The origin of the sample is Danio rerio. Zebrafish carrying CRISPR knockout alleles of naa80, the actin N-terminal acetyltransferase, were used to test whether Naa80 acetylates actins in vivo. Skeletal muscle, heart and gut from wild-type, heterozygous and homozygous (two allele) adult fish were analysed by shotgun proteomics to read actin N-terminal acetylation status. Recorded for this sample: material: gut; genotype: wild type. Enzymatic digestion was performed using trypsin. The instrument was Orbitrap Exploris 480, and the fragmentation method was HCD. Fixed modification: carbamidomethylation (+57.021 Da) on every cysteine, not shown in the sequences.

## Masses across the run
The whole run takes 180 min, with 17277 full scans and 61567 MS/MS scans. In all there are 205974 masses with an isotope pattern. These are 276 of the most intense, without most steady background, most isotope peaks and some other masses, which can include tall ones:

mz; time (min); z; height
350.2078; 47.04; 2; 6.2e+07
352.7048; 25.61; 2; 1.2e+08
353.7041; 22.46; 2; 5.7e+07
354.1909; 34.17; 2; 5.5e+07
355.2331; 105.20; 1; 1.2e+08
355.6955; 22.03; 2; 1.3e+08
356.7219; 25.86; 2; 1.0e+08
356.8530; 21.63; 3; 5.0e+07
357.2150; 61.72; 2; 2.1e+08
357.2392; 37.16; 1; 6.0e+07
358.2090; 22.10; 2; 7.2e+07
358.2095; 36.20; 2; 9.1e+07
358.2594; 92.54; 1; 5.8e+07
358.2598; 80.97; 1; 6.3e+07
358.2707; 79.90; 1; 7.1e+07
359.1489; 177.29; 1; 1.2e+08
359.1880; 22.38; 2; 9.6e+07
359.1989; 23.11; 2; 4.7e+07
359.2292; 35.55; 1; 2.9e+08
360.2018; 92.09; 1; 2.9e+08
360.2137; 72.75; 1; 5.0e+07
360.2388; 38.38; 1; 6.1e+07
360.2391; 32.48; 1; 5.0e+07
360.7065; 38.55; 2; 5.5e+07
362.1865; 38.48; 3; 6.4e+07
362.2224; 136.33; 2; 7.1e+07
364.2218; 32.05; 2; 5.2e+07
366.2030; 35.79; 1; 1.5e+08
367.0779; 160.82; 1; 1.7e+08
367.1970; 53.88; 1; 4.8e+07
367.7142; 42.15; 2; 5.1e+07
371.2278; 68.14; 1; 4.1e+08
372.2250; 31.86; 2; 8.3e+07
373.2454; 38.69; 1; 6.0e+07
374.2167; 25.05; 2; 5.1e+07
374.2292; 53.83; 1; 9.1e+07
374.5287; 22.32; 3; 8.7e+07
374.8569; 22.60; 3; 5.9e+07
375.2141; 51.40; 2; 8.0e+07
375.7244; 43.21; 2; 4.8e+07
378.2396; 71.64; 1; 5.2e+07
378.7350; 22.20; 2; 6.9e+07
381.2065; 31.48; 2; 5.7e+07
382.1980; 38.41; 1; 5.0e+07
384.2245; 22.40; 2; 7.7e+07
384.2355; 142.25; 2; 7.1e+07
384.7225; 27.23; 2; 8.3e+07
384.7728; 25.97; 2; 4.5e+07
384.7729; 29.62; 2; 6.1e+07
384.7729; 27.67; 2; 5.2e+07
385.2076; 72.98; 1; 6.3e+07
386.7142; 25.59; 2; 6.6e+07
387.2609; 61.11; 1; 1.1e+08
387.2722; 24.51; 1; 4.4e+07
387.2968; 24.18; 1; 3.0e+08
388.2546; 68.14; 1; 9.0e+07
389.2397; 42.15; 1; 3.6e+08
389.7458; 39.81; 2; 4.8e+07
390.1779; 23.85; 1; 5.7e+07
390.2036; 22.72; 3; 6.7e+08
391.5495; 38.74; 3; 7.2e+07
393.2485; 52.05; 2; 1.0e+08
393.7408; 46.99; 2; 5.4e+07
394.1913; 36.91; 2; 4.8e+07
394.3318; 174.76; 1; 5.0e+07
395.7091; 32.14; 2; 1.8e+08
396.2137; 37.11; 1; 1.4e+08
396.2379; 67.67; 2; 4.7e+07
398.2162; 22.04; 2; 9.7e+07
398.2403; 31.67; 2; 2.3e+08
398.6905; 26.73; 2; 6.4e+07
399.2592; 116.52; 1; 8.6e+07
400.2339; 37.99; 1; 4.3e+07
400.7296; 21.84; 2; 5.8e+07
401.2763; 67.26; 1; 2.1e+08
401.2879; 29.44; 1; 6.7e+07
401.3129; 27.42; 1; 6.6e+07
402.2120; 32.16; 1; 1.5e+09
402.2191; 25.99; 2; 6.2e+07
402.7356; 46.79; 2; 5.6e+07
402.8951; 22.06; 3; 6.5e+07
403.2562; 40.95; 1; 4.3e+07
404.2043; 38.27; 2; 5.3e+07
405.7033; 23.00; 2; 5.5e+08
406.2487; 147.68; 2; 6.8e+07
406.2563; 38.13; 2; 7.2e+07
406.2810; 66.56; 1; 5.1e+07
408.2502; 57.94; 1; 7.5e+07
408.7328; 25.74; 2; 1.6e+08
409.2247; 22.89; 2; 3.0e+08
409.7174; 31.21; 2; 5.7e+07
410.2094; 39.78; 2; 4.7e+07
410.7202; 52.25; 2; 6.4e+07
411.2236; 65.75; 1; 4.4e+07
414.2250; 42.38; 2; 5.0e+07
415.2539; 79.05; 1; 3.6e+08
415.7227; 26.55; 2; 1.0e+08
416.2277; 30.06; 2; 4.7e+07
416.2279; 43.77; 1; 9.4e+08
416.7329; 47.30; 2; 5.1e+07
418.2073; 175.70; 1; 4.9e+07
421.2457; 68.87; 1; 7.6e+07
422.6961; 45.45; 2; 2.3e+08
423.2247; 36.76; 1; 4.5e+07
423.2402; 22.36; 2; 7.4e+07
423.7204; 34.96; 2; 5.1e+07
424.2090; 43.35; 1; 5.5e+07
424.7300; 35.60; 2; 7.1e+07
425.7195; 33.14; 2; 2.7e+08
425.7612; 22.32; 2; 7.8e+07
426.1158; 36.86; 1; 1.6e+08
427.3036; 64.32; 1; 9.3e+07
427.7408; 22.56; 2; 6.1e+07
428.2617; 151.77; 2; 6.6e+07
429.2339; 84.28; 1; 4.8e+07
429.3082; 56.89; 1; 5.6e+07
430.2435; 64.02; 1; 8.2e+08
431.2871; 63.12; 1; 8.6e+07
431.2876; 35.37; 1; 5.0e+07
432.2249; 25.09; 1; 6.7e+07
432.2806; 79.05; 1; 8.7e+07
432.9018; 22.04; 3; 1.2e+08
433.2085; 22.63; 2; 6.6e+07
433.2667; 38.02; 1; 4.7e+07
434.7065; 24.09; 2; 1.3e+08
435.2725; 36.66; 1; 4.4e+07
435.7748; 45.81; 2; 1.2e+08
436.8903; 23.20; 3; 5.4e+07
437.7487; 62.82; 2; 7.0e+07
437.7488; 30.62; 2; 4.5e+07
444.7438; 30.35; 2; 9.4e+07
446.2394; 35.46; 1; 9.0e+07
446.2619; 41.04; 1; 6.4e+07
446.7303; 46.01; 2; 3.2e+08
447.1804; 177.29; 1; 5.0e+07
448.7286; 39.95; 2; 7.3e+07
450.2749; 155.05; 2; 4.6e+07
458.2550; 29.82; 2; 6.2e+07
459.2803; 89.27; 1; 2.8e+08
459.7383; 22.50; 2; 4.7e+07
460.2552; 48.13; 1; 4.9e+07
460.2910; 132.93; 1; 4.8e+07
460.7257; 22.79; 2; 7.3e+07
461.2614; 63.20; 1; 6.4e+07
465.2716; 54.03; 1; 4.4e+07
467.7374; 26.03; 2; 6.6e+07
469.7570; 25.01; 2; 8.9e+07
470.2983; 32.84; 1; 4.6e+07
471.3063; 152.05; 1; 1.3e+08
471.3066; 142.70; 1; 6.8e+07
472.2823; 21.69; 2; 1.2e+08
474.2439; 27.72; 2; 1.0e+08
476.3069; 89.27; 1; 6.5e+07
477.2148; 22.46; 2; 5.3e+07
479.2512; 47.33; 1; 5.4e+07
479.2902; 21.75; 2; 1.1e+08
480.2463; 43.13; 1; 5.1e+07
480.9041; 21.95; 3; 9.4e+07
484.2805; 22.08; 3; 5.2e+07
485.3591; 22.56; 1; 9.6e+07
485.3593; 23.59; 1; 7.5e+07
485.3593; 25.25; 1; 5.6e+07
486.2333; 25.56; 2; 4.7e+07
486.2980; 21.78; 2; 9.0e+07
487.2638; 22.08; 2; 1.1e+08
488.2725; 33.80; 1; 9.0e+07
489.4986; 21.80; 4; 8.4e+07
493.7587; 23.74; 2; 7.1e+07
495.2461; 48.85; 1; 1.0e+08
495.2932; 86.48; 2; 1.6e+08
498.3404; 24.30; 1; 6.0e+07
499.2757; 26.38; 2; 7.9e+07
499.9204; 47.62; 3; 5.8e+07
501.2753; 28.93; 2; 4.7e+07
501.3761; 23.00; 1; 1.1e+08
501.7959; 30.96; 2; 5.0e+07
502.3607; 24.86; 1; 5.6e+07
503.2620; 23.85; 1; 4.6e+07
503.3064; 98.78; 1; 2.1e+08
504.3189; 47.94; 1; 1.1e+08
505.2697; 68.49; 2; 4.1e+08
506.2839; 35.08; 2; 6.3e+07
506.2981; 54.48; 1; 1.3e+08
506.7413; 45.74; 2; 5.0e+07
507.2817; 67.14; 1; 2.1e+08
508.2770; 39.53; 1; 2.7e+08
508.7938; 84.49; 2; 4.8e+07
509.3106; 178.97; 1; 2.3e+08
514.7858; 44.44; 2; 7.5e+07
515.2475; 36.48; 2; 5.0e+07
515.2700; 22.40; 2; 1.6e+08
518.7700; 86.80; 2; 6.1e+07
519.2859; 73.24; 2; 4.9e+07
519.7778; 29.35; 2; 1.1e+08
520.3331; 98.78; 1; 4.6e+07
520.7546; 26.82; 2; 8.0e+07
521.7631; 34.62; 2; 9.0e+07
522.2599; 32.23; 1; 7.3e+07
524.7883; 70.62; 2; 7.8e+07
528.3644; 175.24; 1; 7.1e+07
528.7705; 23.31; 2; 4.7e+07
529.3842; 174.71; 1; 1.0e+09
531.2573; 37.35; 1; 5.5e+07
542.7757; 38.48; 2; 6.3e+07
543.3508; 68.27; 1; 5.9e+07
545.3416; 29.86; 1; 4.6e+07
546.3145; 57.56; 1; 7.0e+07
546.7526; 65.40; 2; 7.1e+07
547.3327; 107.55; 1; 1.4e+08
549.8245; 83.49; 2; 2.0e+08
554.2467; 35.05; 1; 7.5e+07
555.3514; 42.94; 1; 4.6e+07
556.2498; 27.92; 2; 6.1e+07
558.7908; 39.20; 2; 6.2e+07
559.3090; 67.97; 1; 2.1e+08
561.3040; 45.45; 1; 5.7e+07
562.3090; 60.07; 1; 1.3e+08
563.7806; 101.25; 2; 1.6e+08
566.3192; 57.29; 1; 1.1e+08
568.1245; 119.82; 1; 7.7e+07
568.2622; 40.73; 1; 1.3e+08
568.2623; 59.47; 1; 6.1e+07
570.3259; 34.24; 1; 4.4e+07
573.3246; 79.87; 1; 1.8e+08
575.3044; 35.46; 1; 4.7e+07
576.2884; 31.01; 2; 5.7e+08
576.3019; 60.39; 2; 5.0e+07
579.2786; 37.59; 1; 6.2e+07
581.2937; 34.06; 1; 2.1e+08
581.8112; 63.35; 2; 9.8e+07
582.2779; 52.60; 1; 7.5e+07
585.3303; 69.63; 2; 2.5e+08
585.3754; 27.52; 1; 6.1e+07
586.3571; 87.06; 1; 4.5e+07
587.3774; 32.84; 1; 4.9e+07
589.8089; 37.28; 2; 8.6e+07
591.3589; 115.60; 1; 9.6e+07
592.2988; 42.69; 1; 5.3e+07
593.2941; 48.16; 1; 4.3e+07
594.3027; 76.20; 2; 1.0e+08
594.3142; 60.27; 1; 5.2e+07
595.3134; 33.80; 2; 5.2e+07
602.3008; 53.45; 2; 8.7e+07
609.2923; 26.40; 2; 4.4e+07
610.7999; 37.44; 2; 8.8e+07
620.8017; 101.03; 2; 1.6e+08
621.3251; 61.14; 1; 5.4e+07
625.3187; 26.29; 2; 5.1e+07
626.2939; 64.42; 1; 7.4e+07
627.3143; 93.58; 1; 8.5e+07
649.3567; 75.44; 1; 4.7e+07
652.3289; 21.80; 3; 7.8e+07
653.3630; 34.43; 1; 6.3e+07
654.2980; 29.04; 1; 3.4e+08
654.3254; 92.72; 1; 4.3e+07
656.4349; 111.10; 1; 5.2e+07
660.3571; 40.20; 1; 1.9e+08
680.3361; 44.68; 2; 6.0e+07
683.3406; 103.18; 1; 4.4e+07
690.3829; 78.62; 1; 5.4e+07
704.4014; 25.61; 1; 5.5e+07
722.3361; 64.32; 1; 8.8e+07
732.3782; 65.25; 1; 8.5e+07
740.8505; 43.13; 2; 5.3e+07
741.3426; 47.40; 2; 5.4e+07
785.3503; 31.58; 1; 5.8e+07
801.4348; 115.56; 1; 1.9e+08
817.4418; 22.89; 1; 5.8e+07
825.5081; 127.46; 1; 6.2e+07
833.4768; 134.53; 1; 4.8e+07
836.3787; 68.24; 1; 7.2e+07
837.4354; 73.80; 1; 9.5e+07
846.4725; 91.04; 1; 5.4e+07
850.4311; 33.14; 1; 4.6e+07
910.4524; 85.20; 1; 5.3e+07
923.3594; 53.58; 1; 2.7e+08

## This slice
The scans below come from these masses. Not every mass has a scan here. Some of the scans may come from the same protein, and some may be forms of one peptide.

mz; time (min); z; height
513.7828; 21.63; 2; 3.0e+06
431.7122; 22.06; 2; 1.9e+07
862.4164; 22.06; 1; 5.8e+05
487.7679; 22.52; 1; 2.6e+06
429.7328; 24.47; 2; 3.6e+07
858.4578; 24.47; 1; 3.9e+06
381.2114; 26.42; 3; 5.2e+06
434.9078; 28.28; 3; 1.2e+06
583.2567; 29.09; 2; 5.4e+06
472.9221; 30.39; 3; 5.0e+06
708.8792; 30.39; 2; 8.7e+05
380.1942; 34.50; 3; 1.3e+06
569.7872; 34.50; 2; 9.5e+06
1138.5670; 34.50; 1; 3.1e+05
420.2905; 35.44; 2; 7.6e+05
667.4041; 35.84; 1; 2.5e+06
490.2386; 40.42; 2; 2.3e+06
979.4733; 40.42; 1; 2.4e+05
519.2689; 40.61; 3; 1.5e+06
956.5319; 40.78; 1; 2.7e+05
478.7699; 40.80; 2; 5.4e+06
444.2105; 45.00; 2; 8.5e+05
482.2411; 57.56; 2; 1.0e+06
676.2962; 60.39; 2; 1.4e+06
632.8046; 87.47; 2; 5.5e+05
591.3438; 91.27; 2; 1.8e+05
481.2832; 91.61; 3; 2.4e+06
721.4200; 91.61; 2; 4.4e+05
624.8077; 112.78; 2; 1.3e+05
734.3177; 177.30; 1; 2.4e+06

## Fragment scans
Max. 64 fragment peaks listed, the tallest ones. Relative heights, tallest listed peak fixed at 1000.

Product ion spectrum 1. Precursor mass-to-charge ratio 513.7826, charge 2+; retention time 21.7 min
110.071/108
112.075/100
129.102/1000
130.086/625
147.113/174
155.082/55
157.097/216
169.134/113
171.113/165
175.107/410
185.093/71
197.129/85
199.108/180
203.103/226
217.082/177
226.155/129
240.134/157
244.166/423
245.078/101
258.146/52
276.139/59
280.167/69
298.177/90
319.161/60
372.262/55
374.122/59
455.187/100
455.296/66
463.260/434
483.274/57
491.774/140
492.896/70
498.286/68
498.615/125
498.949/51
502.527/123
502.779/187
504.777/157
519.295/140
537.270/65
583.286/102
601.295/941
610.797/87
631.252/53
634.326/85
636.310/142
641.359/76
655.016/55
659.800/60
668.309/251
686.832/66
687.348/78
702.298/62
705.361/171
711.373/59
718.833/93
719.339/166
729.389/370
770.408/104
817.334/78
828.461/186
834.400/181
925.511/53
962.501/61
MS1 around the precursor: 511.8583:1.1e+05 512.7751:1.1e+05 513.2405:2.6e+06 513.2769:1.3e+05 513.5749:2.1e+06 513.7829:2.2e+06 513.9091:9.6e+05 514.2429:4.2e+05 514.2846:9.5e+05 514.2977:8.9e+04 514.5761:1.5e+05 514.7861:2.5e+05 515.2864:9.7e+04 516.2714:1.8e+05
Assigned peaks: 147.113 [y1+] | 319.161 [y3+] | 601.295 [y6+] | 729.389 [y7+] | 828.461 [y8+] | 925.511 [y9+] | 463.260 [y9++] | 199.108 [b2+] | 298.177 [b3+] | 129.102 [y1-H2O+] | 130.086 [y1-NH3+] | 583.286 [y6-H2O+] | 711.373 [y7-H2O+] | 280.167 [b3-H2O+] | 171.113 [a2+] | 504.777 [parent-H2O++] | 455.187 [int. PGQGD]
Best match: TPVKPGQGDK, 99%
From: Uncharacterized protein ces2b (ces2b, A0A8M9PZ17)

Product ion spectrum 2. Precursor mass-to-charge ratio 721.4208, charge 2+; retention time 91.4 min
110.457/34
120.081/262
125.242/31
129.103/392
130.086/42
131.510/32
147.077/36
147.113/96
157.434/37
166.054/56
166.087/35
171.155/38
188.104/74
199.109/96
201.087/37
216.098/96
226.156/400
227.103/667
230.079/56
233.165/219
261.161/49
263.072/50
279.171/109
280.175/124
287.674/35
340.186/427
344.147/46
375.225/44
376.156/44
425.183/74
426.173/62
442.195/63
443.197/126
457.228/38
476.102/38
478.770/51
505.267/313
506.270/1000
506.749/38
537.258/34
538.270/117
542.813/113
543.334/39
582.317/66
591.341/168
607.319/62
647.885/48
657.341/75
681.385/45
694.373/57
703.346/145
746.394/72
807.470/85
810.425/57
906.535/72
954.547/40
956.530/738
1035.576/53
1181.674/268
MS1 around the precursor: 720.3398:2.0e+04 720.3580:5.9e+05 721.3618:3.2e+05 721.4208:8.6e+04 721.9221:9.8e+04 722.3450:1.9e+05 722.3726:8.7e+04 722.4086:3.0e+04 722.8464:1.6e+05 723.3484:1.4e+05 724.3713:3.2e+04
Assigned peaks: 147.113 [y1+] | 375.225 [y3+] | 746.394 [y6+] | 956.530 [y8+] | 478.770 [y8++] | 542.813 [y9++] | 1181.674 [y10+] | 591.341 [y10++] | 647.885 [y11++] | 261.161 [b2+] | 129.103 [y1-H2O+] | 130.086 [y1-NH3+] | 807.470 [b7-H2O+] | 233.165 [a2+] | 340.186 [int. PIE] | 582.317 [int. PIEEI] | 681.385 [int. PIEEIV] | 694.373 [int. PKPIEE] | 120.081 [imm. F]
Best match: FLPKPIEEIVEK, 99%
From: Uncharacterized protein ces2b (ces2b, A0A8M9PZ17)

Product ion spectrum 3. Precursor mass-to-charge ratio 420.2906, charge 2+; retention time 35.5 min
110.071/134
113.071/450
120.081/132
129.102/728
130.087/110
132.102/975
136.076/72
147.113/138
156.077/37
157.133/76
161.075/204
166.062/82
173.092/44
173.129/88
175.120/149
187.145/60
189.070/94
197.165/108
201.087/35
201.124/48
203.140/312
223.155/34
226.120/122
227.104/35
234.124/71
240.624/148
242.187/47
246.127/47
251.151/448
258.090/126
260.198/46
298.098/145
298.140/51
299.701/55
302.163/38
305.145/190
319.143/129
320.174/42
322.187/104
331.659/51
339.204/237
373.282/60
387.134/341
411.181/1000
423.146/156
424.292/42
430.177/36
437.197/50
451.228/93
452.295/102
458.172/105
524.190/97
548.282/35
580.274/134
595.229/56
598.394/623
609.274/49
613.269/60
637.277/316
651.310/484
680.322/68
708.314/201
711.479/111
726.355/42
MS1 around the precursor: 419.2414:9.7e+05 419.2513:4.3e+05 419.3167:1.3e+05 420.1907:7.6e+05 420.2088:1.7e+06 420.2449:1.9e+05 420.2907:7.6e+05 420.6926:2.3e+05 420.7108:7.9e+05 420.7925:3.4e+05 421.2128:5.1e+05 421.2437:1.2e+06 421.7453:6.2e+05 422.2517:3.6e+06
Assigned peaks: 147.113 [y1+] | 260.198 [y2+] | 373.282 [y3+] | 598.394 [y5+] | 299.701 [y5++] | 711.479 [y6+] | 242.187 [b2+] | 129.102 [y1-H2O+] | 130.087 [y1-NH3+]
Best match: KLPQIIK, 70%
From: Uncharacterized protein ces2b (ces2b, A0A8M9PZ17), if the peptide is right

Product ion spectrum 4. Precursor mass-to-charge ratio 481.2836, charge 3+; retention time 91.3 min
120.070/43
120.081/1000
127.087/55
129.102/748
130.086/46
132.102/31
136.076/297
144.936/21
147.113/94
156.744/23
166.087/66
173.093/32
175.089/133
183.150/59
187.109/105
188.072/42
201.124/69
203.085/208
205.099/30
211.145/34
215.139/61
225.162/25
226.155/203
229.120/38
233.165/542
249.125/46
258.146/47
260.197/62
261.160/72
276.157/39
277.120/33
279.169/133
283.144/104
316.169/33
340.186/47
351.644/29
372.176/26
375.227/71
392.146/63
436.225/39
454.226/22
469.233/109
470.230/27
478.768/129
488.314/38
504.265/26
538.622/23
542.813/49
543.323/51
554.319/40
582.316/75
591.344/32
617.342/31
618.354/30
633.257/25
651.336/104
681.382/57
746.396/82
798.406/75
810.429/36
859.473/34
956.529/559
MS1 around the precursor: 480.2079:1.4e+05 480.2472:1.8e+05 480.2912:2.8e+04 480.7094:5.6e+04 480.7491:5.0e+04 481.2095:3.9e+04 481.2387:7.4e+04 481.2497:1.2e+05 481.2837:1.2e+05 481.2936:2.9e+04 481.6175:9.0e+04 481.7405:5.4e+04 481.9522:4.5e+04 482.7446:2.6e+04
The same neutral mass as scan 2, in a different charge state and at about the same time. Recurring here: that scan's b2+, y1+, y3+, y6+, y8+, y8++, y9++ and y10++.
Assigned peaks: 147.113 [y1+] | 276.157 [y2+] | 375.227 [y3+] | 488.314 [y4+] | 617.342 [y5+] | 746.396 [y6+] | 859.473 [y7+] | 956.529 [y8+] | 478.768 [y8++] | 542.813 [y9++] | 591.344 [y10++] | 261.160 [b2+] | 129.102 [y1-H2O+] | 130.086 [y1-NH3+] | 258.146 [y2-H2O+] | 233.165 [a2+] | 183.150 [int. LP-CO] | 201.124 [int. VE-CO] | 211.145 [int. LP] | 226.155 [int. PK] | 229.120 [int. VE] | 340.186 [int. PIE] | 372.176 [int. IEE] | 469.233 [int. PIEE] | 582.316 [int. PIEEI] | 681.382 [int. PIEEIV] | 120.081 [imm. F]
Best match: FLPKPIEEIVEK, 99%
From: Uncharacterized protein ces2b (ces2b, A0A8M9PZ17)

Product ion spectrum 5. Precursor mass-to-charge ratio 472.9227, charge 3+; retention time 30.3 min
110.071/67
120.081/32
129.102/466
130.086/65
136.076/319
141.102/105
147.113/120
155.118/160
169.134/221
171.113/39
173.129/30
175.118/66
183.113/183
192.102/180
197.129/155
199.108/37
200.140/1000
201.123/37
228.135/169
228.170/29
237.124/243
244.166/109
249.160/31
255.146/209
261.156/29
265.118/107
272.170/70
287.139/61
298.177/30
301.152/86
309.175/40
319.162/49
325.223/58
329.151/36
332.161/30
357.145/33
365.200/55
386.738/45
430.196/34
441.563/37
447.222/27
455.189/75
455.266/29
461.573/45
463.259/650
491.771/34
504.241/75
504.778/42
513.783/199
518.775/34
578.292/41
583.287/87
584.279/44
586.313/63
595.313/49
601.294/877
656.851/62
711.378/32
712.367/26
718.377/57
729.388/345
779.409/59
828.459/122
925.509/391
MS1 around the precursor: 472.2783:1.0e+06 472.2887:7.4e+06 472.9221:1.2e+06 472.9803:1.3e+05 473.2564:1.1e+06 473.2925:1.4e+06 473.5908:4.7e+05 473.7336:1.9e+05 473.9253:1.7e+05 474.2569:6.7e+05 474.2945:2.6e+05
Compared with scan 1, this peptide measures about 390.20 Da heavier. Recurring here: scan 1's y1+, y3+, y6+, y7+, y8+, y9+ and y9++.
Assigned peaks: 147.113 [y1+] | 319.162 [y3+] | 447.222 [y4+] | 504.241 [y5+] | 601.294 [y6+] | 301.152 [y6++] | 729.388 [y7+] | 365.200 [y7++] | 828.459 [y8+] | 925.509 [y9+] | 463.259 [y9++] | 513.783 [y10++] | 595.313 [y11++] | 228.135 [b2+] | 129.102 [y1-H2O+] | 130.086 [y1-NH3+] | 430.196 [y4-NH3+] | 583.287 [y6-H2O+] | 711.378 [y7-H2O+] | 712.367 [y7-NH3+] | 504.778 [y10-H2O++] | 586.313 [y11-H2O++] | 200.140 [a2+] | 169.134 [int. PV-CO] | 171.113 [int. TP-CO] | 197.129 [int. PV] | 199.108 [int. TP] | 228.170 [int. VK] | 237.124 [int. YT-CO] | 265.118 [int. YT] | 298.177 [int. TPV] | 325.223 [int. PVK] | 455.189 [int. PGQGD] | 136.076 [imm. Y]
Best match: NIYTPVKPGQGDK, 99%
From: Uncharacterized protein ces2b (ces2b, A0A8M9PZ17)

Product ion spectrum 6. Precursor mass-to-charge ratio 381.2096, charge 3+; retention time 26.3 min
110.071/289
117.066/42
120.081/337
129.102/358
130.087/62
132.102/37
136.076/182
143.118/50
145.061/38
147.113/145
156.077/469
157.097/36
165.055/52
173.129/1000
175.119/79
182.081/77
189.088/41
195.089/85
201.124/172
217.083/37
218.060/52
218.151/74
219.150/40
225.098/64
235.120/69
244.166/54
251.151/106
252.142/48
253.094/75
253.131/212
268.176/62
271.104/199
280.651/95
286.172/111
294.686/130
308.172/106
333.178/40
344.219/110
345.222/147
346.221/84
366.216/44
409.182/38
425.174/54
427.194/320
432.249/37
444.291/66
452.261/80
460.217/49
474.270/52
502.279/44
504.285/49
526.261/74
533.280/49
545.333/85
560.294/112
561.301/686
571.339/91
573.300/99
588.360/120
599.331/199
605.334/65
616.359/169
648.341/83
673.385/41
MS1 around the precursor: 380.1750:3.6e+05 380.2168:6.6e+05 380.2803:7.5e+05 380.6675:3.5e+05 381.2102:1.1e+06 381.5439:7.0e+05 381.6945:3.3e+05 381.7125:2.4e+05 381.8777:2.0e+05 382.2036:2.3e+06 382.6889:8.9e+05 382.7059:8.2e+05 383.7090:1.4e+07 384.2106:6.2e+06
Assigned peaks: 156.077 [y1+] | 271.104 [y2+] | 427.194 [y4+] | 526.261 [y5+] | 616.359 [b5+] | 253.094 [y2-H2O+] | 409.182 [y4-H2O+] | 268.176 [b2-NH3+] | 452.261 [b4-NH3+] | 599.331 [b5-NH3+] | 588.360 [a5+] | 110.071 [imm. H] | 120.081 [imm. F]
Best match: KRPSFVGVDH, 85%
From: Uncharacterized protein ces2b (ces2b, A0A8M9PZ17)

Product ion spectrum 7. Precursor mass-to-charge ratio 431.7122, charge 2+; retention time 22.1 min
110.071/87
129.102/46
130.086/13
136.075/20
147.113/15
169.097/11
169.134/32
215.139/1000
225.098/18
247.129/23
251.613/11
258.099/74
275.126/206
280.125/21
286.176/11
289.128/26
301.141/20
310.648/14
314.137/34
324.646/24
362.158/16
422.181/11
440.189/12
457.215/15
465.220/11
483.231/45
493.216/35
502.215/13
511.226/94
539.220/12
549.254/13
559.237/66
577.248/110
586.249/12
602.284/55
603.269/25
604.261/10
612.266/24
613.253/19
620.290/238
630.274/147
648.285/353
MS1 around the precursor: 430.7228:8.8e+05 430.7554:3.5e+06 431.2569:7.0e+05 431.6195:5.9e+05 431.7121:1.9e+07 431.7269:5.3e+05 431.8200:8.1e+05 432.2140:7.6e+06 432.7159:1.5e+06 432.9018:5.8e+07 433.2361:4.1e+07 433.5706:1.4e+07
Assigned peaks: 215.139 [y2+] | 286.176 [y3+] | 275.126 [b2+] | 362.158 [b3+] | 577.248 [b6+] | 289.128 [b6++] | 648.285 [b7+] | 324.646 [b7++] | 502.215 [b5-H2O+] | 251.613 [b5-H2O++] | 559.237 [b6-H2O+] | 280.125 [b6-H2O++] | 630.274 [b7-H2O+] | 247.129 [a2+] | 549.254 [a6+] | 620.290 [a7+] | 169.097 [int. AP] | 225.098 [int. HS] | 110.071 [imm. H]
Best match: HHSGTGAPV, 95%
From: Uncharacterized protein ces2b (ces2b, A0A8M9PZ17)

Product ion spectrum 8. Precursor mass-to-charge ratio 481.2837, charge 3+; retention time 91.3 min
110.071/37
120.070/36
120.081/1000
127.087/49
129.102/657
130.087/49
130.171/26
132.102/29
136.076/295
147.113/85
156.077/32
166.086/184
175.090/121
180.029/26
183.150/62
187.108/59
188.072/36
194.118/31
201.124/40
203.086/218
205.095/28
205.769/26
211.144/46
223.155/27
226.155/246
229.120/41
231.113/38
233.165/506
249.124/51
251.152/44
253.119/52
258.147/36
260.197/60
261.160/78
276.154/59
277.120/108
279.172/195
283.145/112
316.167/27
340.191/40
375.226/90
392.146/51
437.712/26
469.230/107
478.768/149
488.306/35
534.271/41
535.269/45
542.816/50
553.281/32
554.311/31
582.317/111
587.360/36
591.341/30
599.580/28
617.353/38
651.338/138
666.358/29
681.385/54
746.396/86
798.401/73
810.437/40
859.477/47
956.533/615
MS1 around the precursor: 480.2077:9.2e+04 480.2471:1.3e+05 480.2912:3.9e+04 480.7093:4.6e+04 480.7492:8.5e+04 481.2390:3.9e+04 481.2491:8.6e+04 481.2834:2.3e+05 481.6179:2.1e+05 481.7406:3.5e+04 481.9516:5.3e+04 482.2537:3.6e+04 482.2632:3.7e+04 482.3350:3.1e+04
Same precursor as scan 4 and at about the same time. The peaks in common include that scan's y4+, y5+, y6+, y7+, y8+, y8++, y9++ and y10++.
Assigned peaks: 147.113 [y1+] | 276.154 [y2+] | 375.226 [y3+] | 488.306 [y4+] | 617.353 [y5+] | 746.396 [y6+] | 859.477 [y7+] | 956.533 [y8+] | 478.768 [y8++] | 542.816 [y9++] | 591.341 [y10++] | 261.160 [b2+] | 129.102 [y1-H2O+] | 130.087 [y1-NH3+] | 258.147 [y2-H2O+] | 233.165 [a2+] | 183.150 [int. LP-CO] | 201.124 [int. VE-CO] | 211.144 [int. LP] | 226.155 [int. PK] | 229.120 [int. VE] | 469.230 [int. PIEE] | 582.317 [int. PIEEI] | 681.385 [int. PIEEIV] | 120.081 [imm. F]
Best match: FLPKPIEEIVEK, 99%
From: Uncharacterized protein ces2b (ces2b, A0A8M9PZ17)

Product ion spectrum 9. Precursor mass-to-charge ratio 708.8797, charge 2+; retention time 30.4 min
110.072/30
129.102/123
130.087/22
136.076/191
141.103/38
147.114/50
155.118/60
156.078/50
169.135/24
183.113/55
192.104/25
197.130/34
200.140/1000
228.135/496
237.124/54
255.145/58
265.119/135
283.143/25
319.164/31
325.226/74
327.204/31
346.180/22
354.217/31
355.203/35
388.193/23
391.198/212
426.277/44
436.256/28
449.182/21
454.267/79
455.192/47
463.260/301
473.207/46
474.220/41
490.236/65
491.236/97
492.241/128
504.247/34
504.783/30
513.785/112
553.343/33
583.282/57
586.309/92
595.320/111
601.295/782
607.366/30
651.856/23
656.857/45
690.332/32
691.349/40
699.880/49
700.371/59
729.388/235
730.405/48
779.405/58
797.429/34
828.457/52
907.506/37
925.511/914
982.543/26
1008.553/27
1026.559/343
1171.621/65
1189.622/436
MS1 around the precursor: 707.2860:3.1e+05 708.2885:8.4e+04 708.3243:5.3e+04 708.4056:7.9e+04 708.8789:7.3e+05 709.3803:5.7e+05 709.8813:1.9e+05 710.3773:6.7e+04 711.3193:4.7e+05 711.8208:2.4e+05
The same neutral mass as scan 5, at another charge and at about the same time. The peaks in common include scan 5's y5+, y6+, y7+, y8+, y9+, y9++, y10++ and y11++.
Assigned peaks: 147.114 [y1+] | 319.164 [y3+] | 504.247 [y5+] | 601.295 [y6+] | 729.388 [y7+] | 828.457 [y8+] | 925.511 [y9+] | 463.260 [y9++] | 1026.559 [y10+] | 513.785 [y10++] | 1189.622 [y11+] | 595.320 [y11++] | 651.856 [y12++] | 228.135 [b2+] | 391.198 [b3+] | 492.241 [b4+] | 129.102 [y1-H2O+] | 130.087 [y1-NH3+] | 583.282 [y6-H2O+] | 907.506 [y9-H2O+] | 1008.553 [y10-H2O+] | 504.783 [y10-H2O++] | 1171.621 [y11-H2O+] | 586.309 [y11-H2O++] | 200.140 [a2+] | 699.880 [parent-H2O++] | 700.371 [parent-NH3++] | 169.135 [int. PV-CO] | 197.130 [int. PV] | 237.124 [int. YT-CO] | 265.119 [int. YT] | 325.226 [int. PVK] | 455.192 [int. PGQGD] | 136.076 [imm. Y]
Best match: NIYTPVKPGQGDK, 99%
From: Uncharacterized protein ces2b (ces2b, A0A8M9PZ17)

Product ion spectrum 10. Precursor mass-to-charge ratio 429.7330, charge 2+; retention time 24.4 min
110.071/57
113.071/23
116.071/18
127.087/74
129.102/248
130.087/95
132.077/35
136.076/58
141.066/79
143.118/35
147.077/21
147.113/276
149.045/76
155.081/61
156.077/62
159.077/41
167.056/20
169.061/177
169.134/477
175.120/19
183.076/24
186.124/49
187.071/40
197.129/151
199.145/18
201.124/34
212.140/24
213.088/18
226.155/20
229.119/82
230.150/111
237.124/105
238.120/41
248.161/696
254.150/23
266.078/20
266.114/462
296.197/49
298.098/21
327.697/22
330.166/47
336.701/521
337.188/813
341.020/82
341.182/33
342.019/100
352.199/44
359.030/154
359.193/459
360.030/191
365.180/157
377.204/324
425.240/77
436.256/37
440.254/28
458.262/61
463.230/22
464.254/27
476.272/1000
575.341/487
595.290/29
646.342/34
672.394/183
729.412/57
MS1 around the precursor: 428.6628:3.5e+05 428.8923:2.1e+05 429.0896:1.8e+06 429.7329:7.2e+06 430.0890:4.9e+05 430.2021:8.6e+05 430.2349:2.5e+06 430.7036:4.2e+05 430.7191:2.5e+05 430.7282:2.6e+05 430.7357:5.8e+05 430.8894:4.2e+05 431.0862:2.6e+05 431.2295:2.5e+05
Assigned peaks: 147.113 [y1+] | 248.161 [y2+] | 377.204 [y3+] | 476.272 [y4+] | 575.341 [y5+] | 672.394 [y6+] | 336.701 [y6++] | 729.412 [y7+] | 187.071 [b2+] | 129.102 [y1-H2O+] | 130.087 [y1-NH3+] | 230.150 [y2-H2O+] | 359.193 [y3-H2O+] | 458.262 [y4-H2O+] | 327.697 [y6-H2O++] | 169.061 [b2-H2O+] | 266.114 [b3-H2O+] | 365.180 [b4-H2O+] | 464.254 [b5-H2O+] | 159.077 [a2+] | 127.087 [int. GP-CO] | 155.081 [int. GP] | 169.134 [int. PV-CO] | 197.129 [int. PV] | 199.145 [int. VV] | 201.124 [int. VE-CO] | 229.119 [int. VE] | 254.150 [int. GPV] | 296.197 [int. PVV] | 330.166 [int. VET] | 425.240 [int. PVVE]
Best match: EGPVVETK, 99%
From: Uncharacterized protein ces2b (ces2b, A0A8M9PZ17)

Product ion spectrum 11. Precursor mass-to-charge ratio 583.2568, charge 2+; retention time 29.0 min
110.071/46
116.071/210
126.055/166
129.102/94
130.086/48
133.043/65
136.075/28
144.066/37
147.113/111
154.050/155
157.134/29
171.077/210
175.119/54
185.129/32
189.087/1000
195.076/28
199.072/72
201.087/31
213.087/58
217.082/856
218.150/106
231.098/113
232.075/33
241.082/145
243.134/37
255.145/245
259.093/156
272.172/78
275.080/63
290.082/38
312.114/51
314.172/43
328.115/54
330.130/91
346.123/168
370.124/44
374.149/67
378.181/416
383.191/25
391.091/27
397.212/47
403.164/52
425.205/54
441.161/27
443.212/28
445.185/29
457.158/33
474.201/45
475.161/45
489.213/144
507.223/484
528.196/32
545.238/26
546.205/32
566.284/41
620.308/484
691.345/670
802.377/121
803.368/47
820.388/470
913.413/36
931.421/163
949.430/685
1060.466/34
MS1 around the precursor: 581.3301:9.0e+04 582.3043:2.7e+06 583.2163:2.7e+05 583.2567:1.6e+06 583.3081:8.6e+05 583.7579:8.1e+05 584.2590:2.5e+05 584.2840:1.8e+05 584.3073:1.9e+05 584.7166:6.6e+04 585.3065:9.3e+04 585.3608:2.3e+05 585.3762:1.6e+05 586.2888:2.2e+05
Assigned peaks: 147.113 [y1+] | 218.150 [y2+] | 378.181 [y3+] | 507.223 [y4+] | 620.308 [y5+] | 691.345 [y6+] | 820.388 [y7+] | 949.430 [y8+] | 217.082 [b2+] | 346.123 [b3+] | 546.205 [b5+] | 129.102 [y1-H2O+] | 130.086 [y1-NH3+] | 489.213 [y4-H2O+] | 802.377 [y7-H2O+] | 803.368 [y7-NH3+] | 931.421 [y8-H2O+] | 1060.466 [y9-H2O+] | 199.072 [b2-H2O+] | 328.115 [b3-H2O+] | 457.158 [b4-H2O+] | 528.196 [b5-H2O+] | 189.087 [a2+] | 157.134 [int. AL-CO] | 185.129 [int. AL] | 201.087 [int. EA] | 231.098 [int. EE-CO] | 232.075 [int. CA] | 241.082 [int. EE-H2O] | 243.134 [int. LE] | 259.093 [int. EE] | 290.082 [int. EC] | 314.172 [int. EAL] | 330.130 [int. EEA] | 403.164 [int. LEC] | 443.212 [int. EEAL] | 474.201 [int. ALEC] | 133.043 [imm. C(cam)]
Best match: SEEEALECAK, 99%
From: Uncharacterized protein ces2b (ces2b, A0A8M9PZ17)

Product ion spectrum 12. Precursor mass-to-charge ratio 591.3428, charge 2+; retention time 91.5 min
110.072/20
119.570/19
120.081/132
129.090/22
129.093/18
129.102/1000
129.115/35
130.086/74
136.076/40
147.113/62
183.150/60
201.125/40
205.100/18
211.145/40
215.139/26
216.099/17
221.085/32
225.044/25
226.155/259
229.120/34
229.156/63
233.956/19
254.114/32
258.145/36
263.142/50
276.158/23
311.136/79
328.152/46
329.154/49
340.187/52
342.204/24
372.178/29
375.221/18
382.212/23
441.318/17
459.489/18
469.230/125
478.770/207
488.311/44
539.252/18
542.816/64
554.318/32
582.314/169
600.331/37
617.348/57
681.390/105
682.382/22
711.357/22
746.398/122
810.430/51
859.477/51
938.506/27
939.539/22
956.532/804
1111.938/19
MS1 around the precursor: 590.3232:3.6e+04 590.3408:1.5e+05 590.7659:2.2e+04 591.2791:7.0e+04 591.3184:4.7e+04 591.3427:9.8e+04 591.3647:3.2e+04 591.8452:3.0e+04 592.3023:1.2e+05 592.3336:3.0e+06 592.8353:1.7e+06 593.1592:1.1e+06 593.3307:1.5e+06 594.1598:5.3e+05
Compared with scan 2, this peptide measures about 260.16 Da lighter. The peaks in common include scan 2's y1+, y3+, y6+, y8+, y8++ and y9++.
Assigned peaks: 147.113 [y1+] | 276.158 [y2+] | 375.221 [y3+] | 488.311 [y4+] | 617.348 [y5+] | 746.398 [y6+] | 859.477 [y7+] | 956.532 [y8+] | 478.770 [y8++] | 542.816 [y9++] | 226.155 [b2+] | 129.102 [y1-H2O+] | 130.086 [y1-NH3+] | 258.145 [y2-H2O+] | 600.331 [y5-NH3+] | 938.506 [y8-H2O+] | 183.150 [int. PI-CO] | 201.125 [int. VE-CO] | 211.145 [int. PI] | 229.120 [int. VE] | 340.187 [int. PIE] | 342.204 [int. EIV] | 372.178 [int. IEE] | 469.230 [int. PIEE] | 582.314 [int. PIEEI]
Best match: PKPIEEIVEK, 99%
From: Uncharacterized protein ces2b (ces2b, A0A8M9PZ17)

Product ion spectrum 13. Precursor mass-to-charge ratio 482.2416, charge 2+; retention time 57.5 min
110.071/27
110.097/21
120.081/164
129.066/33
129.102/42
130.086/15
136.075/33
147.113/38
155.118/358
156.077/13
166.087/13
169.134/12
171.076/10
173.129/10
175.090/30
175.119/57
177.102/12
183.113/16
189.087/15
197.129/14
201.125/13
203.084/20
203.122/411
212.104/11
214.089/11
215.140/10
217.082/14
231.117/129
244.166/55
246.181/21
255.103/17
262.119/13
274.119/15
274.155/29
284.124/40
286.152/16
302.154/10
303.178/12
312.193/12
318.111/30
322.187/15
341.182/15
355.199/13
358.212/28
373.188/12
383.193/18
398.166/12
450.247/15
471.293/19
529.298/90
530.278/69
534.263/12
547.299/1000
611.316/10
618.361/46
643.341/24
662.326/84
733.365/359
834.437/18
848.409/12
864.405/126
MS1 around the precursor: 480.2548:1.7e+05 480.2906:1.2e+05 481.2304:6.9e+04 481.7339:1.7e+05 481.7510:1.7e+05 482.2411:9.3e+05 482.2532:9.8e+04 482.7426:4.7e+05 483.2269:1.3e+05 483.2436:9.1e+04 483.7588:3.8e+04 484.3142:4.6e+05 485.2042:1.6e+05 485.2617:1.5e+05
Assigned peaks: 175.119 [y1+] | 303.178 [y2+] | 450.247 [y3+] | 547.299 [y4+] | 274.155 [y4++] | 662.326 [y5+] | 733.365 [y6+] | 864.405 [y7+] | 231.117 [b2+] | 302.154 [b3+] | 286.152 [y2-NH3+] | 530.278 [y4-NH3+] | 203.122 [a2+] | 175.090 [int. MA-CO] | 203.084 [int. MA] | 284.124 [int. ADP] | 318.111 [int. MAD] | 373.188 [int. PFQ] | 120.081 [imm. F]
Best match: VMADPFQR, 99%
From: Uncharacterized protein ces2b (ces2b, A0A8M9PZ17)

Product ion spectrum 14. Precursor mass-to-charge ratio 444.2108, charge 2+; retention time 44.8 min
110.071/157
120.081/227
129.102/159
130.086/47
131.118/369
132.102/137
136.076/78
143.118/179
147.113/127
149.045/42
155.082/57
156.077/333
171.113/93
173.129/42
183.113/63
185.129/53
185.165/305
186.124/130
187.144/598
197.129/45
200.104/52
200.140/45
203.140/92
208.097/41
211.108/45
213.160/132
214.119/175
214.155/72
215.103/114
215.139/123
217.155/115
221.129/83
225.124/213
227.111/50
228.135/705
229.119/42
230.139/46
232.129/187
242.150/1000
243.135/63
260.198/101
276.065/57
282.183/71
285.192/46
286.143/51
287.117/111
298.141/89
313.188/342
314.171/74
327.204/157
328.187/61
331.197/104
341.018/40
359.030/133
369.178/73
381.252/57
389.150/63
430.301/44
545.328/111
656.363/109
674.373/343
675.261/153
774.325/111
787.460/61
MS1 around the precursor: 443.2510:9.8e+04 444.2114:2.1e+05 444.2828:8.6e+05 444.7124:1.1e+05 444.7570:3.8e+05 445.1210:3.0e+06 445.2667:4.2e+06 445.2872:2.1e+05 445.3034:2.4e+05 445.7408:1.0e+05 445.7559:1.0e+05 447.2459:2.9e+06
Assigned peaks: 156.077 [y1+] | 287.117 [y2+] | 675.261 [y5+] | 774.325 [y6+] | 213.160 [b2+] | 328.187 [b3+] | 185.165 [a2+] | 110.071 [imm. H]
Best match: IVDCIMH, 65%
From: Uncharacterized protein ces2b (ces2b, A0A8M9PZ17), if the peptide is right

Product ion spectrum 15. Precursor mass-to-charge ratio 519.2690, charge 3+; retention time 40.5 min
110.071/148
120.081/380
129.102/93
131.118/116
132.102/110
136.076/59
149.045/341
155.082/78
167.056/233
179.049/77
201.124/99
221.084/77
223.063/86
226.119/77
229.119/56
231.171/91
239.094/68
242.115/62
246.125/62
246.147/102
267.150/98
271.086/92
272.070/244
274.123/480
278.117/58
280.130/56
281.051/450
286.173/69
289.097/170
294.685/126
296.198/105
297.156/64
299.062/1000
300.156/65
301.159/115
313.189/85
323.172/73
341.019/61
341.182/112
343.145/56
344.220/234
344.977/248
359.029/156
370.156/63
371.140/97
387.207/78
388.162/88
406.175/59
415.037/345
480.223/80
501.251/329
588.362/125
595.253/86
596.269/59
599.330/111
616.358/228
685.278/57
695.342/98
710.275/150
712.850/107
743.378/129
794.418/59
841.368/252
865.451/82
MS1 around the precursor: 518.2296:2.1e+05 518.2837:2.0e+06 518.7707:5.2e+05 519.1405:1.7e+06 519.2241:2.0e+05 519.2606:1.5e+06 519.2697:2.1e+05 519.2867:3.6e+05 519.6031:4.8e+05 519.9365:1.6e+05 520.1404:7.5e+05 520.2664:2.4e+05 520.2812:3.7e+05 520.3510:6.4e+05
Compared with scan 6, this peptide measures about 414.18 Da heavier. Recurring here: that scan's b5+. Moved by the same mass: scan 6's y2+ to 685.278 (y6+ here), y4+ to 841.368 (y8+ here).
Assigned peaks: 132.102 [y1+] | 685.278 [y6+] | 343.145 [y6++] | 841.368 [y8+] | 616.358 [b5+] | 712.850 [b13++] | 229.119 [y2-H2O+] | 599.330 [b5-NH3+] | 588.362 [a5+] | 110.071 [imm. H] | 120.081 [imm. F]
Best match: KRPSFVGVDHADDL, 55%
From: Uncharacterized protein ces2b (ces2b, A0A8M9PZ17), if the peptide is right

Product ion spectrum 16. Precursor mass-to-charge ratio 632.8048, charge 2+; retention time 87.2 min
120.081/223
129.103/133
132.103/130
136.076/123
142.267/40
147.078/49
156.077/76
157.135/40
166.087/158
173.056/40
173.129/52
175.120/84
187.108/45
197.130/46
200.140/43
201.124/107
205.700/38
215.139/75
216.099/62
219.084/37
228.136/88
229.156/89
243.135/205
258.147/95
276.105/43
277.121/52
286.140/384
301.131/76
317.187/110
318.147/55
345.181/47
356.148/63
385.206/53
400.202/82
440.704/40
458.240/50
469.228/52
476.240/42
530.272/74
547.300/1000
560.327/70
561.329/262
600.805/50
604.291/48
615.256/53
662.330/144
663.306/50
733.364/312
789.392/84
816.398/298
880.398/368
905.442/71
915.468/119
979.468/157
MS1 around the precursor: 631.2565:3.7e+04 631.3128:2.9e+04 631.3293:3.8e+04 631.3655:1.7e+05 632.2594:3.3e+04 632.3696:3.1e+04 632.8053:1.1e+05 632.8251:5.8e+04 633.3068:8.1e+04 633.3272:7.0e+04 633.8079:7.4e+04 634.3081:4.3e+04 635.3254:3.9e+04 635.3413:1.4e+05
Against scan 13, the neutral mass is about 301.13 Da heavier. The peaks in common include scan 13's y1+, y4+, y5+ and y6+.
Assigned peaks: 175.120 [y1+] | 547.300 [y4+] | 662.330 [y5+] | 733.364 [y6+] | 880.398 [y7+] | 440.704 [y7++] | 979.468 [y8+] | 173.056 [b2+] | 286.140 [b3+] | 385.206 [b4+] | 530.272 [y4-NH3+] | 816.398 [y7-CH4SO+] | 915.468 [y8-CH4SO+] | 258.147 [a3+] | 600.805 [parent-CH4SO++] | 318.147 [int. VM(ox)A] | 120.081 [imm. F]
Best match: DGLVM(ox)ADPFQR, 99%
From: Uncharacterized protein ces2b (ces2b, A0A8M9PZ17)

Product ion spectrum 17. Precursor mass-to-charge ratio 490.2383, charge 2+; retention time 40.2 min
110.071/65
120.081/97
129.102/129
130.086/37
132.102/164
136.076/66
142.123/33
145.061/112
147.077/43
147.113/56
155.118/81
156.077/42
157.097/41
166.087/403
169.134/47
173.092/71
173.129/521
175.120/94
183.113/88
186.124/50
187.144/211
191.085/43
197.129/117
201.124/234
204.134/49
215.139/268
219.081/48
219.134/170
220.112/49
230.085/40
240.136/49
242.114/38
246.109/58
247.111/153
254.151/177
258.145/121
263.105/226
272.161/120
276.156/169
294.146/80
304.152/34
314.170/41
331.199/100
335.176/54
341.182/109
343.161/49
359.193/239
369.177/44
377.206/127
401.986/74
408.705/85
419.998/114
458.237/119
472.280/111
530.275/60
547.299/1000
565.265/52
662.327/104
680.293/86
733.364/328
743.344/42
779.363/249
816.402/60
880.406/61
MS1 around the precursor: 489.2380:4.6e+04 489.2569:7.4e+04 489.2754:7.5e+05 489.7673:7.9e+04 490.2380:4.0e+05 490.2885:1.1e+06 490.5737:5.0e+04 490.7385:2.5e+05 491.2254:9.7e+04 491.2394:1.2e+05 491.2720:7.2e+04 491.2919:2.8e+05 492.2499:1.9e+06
Relative to scan 13, this peptide measures about 15.99 Da heavier. The peaks in common include that scan's y1+, y4+, y5+ and y6+. Moved by the same mass: that scan's b2+ to 247.111, y7+ to 880.406.
Assigned peaks: 175.120 [y1+] | 547.299 [y4+] | 662.327 [y5+] | 733.364 [y6+] | 880.406 [y7+] | 247.111 [b2+] | 530.275 [y4-NH3+] | 816.402 [y7-CH4SO+] | 183.113 [b2-CH4SO+] | 254.151 [b3-CH4SO+] | 369.177 [b4-CH4SO+] | 458.237 [parent-CH4SO++] | 120.081 [imm. F]
Best match: VM(ox)ADPFQR, 99%
From: Uncharacterized protein ces2b (ces2b, A0A8M9PZ17)

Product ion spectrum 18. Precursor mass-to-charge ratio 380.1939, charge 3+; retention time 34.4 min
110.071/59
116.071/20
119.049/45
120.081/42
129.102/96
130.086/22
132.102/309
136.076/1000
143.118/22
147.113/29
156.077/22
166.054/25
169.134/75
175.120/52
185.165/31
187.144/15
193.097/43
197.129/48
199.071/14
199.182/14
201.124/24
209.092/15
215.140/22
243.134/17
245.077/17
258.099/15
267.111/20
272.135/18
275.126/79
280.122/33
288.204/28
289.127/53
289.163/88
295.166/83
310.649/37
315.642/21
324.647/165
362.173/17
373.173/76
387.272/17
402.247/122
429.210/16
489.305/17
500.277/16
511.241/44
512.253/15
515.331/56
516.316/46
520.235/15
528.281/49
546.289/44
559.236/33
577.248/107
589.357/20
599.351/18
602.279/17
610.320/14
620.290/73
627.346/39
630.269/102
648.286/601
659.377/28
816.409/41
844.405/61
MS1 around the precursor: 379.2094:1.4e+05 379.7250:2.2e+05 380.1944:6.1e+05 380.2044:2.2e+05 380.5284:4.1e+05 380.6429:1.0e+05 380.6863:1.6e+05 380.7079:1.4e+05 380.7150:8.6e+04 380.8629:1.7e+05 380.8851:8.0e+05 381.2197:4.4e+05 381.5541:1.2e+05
Relative to scan 7, the neutral mass is about 276.15 Da heavier. The peaks in common include that scan's b2+, b6+, b6++, b7+ and b7++.
Assigned peaks: 132.102 [y1+] | 295.166 [y2+] | 275.126 [b2+] | 577.248 [b6+] | 289.127 [b6++] | 648.286 [b7+] | 324.647 [b7++] | 373.173 [b8++] | 844.405 [b9+] | 559.236 [b6-H2O+] | 280.122 [b6-H2O++] | 630.269 [b7-H2O+] | 315.642 [b7-H2O++] | 620.290 [a7+] | 816.409 [a9+] | 169.134 [int. PV-CO] | 197.129 [int. PV] | 110.071 [imm. H] | 136.076 [imm. Y]
Best match: HHSGTGAPVYL, 99%
From: Uncharacterized protein ces2b (ces2b, A0A8M9PZ17)

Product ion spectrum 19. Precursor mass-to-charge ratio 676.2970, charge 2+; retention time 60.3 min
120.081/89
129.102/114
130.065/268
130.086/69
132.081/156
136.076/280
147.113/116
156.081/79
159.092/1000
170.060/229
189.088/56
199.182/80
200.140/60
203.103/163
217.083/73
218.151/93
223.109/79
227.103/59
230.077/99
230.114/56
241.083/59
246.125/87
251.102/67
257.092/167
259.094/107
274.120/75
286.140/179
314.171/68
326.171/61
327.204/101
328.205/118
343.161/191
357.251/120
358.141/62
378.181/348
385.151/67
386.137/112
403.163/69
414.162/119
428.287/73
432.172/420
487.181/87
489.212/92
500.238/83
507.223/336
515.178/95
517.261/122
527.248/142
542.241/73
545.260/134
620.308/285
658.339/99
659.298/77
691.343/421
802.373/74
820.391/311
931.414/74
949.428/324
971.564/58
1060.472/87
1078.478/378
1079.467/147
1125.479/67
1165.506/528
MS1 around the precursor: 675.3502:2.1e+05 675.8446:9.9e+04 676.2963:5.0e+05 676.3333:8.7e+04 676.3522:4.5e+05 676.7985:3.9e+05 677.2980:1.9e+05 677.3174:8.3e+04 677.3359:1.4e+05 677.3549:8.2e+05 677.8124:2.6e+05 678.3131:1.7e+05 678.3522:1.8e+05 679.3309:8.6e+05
Against scan 11, the neutral mass is about 186.08 Da heavier. The peaks in common include scan 11's y1+, y2+, y3+, y4+, y5+, y6+, y7+ and y8+. Moved by the same mass: scan 11's b2+ to 403.163 (b3+ here).
Assigned peaks: 147.113 [y1+] | 218.151 [y2+] | 378.181 [y3+] | 507.223 [y4+] | 620.308 [y5+] | 691.343 [y6+] | 820.391 [y7+] | 949.428 [y8+] | 1078.478 [y9+] | 1165.506 [y10+] | 274.120 [b2+] | 403.163 [b3+] | 129.102 [y1-H2O+] | 130.086 [y1-NH3+] | 200.140 [y2-H2O+] | 489.212 [y4-H2O+] | 802.373 [y7-H2O+] | 931.414 [y8-H2O+] | 1060.472 [y9-H2O+] | 385.151 [b3-H2O+] | 246.125 [a2+] | 189.088 [int. SE-CO] | 217.083 [int. SE] | 241.083 [int. EE-H2O] | 259.094 [int. EE] | 314.171 [int. EAL] | 159.092 [imm. W]
Best match: WSEEEALECAK, 99%
From: Uncharacterized protein ces2b (ces2b, A0A8M9PZ17)

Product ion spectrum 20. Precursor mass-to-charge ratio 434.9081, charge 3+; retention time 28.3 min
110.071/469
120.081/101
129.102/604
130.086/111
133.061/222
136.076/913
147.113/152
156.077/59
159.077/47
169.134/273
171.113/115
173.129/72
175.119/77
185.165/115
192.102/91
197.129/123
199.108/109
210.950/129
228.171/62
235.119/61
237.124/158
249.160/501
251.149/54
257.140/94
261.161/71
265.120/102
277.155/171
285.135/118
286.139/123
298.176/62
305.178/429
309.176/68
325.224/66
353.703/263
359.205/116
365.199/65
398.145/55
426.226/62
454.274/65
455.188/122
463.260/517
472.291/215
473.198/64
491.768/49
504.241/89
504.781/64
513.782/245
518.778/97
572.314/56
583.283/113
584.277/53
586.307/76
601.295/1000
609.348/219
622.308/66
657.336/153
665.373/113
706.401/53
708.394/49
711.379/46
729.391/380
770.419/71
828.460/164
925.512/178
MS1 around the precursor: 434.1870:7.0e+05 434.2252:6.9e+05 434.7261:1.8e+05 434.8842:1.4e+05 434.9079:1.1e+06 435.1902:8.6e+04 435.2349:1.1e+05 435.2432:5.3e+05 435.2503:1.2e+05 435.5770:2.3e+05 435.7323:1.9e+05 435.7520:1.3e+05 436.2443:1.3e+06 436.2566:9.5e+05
Relative to scan 9, this peptide measures about 114.04 Da lighter. The peaks in common include that scan's y1+, y5+, y6+, y7+, y8+, y9+, y9++ and y10++. Moved by the same mass: that scan's b3+ to 277.155 (b2+ here).
Assigned peaks: 147.113 [y1+] | 504.241 [y5+] | 601.295 [y6+] | 729.391 [y7+] | 365.199 [y7++] | 828.460 [y8+] | 925.512 [y9+] | 463.260 [y9++] | 309.176 [y9+++] | 513.782 [y10++] | 277.155 [b2+] | 129.102 [y1-H2O+] | 130.086 [y1-NH3+] | 583.283 [y6-H2O+] | 711.379 [y7-H2O+] | 504.781 [y10-H2O++] | 586.307 [y11-H2O++] | 249.160 [a2+] | 169.134 [int. PV-CO] | 171.113 [int. TP-CO] | 197.129 [int. PV] | 199.108 [int. TP] | 228.171 [int. VK] | 237.124 [int. YT-CO] | 265.120 [int. YT] | 298.176 [int. TPV] | 325.224 [int. PVK] | 455.188 [int. PGQGD] | 136.076 [imm. Y]
Best match: IYTPVKPGQGDK, 99%
From: Uncharacterized protein ces2b (ces2b, A0A8M9PZ17)

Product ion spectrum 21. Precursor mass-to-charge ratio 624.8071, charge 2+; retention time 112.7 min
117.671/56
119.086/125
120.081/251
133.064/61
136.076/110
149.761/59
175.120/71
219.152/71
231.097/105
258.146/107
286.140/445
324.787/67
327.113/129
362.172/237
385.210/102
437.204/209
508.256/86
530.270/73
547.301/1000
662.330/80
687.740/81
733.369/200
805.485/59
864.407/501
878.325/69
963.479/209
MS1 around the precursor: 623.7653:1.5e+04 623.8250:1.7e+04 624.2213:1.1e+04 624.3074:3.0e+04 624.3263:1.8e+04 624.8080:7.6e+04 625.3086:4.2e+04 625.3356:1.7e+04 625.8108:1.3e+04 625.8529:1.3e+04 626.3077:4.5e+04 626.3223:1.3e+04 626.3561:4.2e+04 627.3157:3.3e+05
Against scan 16, this peptide measures about 16.00 Da lighter. Recurring here: that scan's b3+, b4+, y1+, y4+, y5+ and y6+. Moved by the same mass: that scan's y7+ to 864.407, y8+ to 963.479.
Assigned peaks: 175.120 [y1+] | 547.301 [y4+] | 662.330 [y5+] | 733.369 [y6+] | 864.407 [y7+] | 963.479 [y8+] | 286.140 [b3+] | 385.210 [b4+] | 530.270 [y4-NH3+] | 258.146 [a3+] | 120.081 [imm. F]
Best match: DGLVMADPFQR, 99%
From: Uncharacterized protein ces2b (ces2b, A0A8M9PZ17)

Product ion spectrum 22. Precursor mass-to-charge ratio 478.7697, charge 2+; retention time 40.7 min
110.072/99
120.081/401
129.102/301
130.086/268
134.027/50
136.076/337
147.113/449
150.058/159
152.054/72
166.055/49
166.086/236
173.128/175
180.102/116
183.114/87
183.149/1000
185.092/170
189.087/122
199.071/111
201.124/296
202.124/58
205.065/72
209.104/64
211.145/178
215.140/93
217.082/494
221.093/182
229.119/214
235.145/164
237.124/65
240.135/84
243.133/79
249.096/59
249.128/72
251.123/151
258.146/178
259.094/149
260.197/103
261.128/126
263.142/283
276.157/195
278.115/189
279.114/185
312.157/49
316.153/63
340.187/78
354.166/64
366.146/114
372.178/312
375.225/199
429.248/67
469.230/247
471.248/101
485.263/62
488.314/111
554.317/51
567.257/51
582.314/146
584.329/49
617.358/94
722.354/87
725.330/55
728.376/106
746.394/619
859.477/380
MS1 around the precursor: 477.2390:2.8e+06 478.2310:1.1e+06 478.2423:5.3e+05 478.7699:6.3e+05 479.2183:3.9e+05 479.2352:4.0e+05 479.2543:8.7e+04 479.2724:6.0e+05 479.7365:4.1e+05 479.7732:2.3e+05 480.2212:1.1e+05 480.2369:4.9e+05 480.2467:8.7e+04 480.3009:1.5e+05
Compared with scan 12, the neutral mass is about 225.15 Da lighter. Shared peaks include scan 12's y1+, y2+, y3+, y6+ and y7+.
Assigned peaks: 147.113 [y1+] | 276.157 [y2+] | 375.225 [y3+] | 746.394 [y6+] | 859.477 [y7+] | 211.145 [b2+] | 340.187 [b3+] | 469.230 [b4+] | 582.314 [b5+] | 129.102 [y1-H2O+] | 130.086 [y1-NH3+] | 258.146 [y2-H2O+] | 728.376 [y6-H2O+] | 183.149 [a2+] | 554.317 [a5+] | 354.166 [int. IEE-H2O] | 372.178 [int. IEE] | 471.248 [int. EEIV] | 485.263 [int. IEEI]
Best match: PIEEIVEK, 99%
From: Uncharacterized protein ces2b (ces2b, A0A8M9PZ17)

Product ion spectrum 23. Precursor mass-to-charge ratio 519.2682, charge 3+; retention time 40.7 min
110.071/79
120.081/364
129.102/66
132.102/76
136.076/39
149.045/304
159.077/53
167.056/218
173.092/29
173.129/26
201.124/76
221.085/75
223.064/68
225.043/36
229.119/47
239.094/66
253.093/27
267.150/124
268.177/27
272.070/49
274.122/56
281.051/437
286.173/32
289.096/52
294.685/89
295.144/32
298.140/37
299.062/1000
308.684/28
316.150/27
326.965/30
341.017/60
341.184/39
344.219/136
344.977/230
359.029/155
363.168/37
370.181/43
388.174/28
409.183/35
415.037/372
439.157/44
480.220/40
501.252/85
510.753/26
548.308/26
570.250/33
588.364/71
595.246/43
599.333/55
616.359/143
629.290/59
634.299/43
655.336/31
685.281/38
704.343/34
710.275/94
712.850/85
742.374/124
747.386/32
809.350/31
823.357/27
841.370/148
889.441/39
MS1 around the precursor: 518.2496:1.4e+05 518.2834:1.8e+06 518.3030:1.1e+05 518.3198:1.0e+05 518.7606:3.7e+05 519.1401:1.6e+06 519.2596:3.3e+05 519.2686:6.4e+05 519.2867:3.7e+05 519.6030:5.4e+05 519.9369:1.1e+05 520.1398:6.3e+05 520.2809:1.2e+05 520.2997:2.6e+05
Relative to scan 6, the neutral mass is about 414.18 Da heavier. Recurring here: scan 6's b5+. Shifted by that mass: that scan's y1+ to 570.250 (y5+ here), y2+ to 685.281 (y6+ here), y4+ to 841.370 (y8+ here).
Assigned peaks: 132.102 [y1+] | 570.250 [y5+] | 685.281 [y6+] | 841.370 [y8+] | 616.359 [b5+] | 308.684 [b5++] | 655.336 [b12++] | 712.850 [b13++] | 229.119 [y2-H2O+] | 823.357 [y8-H2O+] | 268.177 [b2-NH3+] | 599.333 [b5-NH3+] | 704.343 [b13-NH3++] | 588.364 [a5+] | 110.071 [imm. H] | 120.081 [imm. F]
Best match: KRPSFVGVDHADDL, 90%
From: Uncharacterized protein ces2b (ces2b, A0A8M9PZ17)

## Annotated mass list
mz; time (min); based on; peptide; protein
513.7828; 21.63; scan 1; TPVKPGQGDK; ces2b
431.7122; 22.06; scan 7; HHSGTGAPV; ces2b
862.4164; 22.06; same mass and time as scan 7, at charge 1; HHSGTGAPV; ces2b
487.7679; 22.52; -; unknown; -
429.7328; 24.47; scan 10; EGPVVETK; ces2b
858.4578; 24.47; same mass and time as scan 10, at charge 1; EGPVVETK; ces2b
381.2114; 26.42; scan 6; KRPSFVGVDH; ces2b
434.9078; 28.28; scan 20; IYTPVKPGQGDK; ces2b
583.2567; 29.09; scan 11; SEEEALECAK; ces2b
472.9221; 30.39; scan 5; NIYTPVKPGQGDK; ces2b
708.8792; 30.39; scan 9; NIYTPVKPGQGDK; ces2b
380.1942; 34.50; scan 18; HHSGTGAPVYL; ces2b
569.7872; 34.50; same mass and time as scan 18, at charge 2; HHSGTGAPVYL; ces2b
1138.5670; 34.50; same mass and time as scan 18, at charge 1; HHSGTGAPVYL; ces2b
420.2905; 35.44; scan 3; KLPQIIK (uncertain); ces2b, if the peptide is right
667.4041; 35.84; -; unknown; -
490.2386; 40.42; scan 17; VM(ox)ADPFQR; ces2b
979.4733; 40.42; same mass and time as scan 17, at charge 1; VM(ox)ADPFQR; ces2b
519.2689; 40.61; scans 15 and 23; KRPSFVGVDHADDL; ces2b
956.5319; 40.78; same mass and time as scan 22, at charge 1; PIEEIVEK; ces2b
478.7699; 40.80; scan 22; PIEEIVEK; ces2b
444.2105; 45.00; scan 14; IVDCIMH (uncertain); ces2b, if the peptide is right
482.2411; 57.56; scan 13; VMADPFQR; ces2b
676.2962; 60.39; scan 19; WSEEEALECAK; ces2b
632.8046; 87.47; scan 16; DGLVM(ox)ADPFQR; ces2b
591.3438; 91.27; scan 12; PKPIEEIVEK; ces2b
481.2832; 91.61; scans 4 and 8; FLPKPIEEIVEK; ces2b
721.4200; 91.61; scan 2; FLPKPIEEIVEK; ces2b
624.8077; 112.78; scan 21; DGLVMADPFQR; ces2b
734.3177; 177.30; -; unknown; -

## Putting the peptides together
- Scans 1, 2, 4, 5, 6, 7, 8, 9, 10, 11, 12, 13, 16, 17, 18, 19, 20, 21, 22 and 23: 15 peptides of Uncharacterized protein ces2b (ces2b, A0A8M9PZ17). These scans cover residues 1079-1086, 1175-1187, 1309-1319, 1344-1354, 1369-1380, 1476-1486 and 1499-1512 of its 1611 residues. Scans 3, 14 and 15 may belong here too.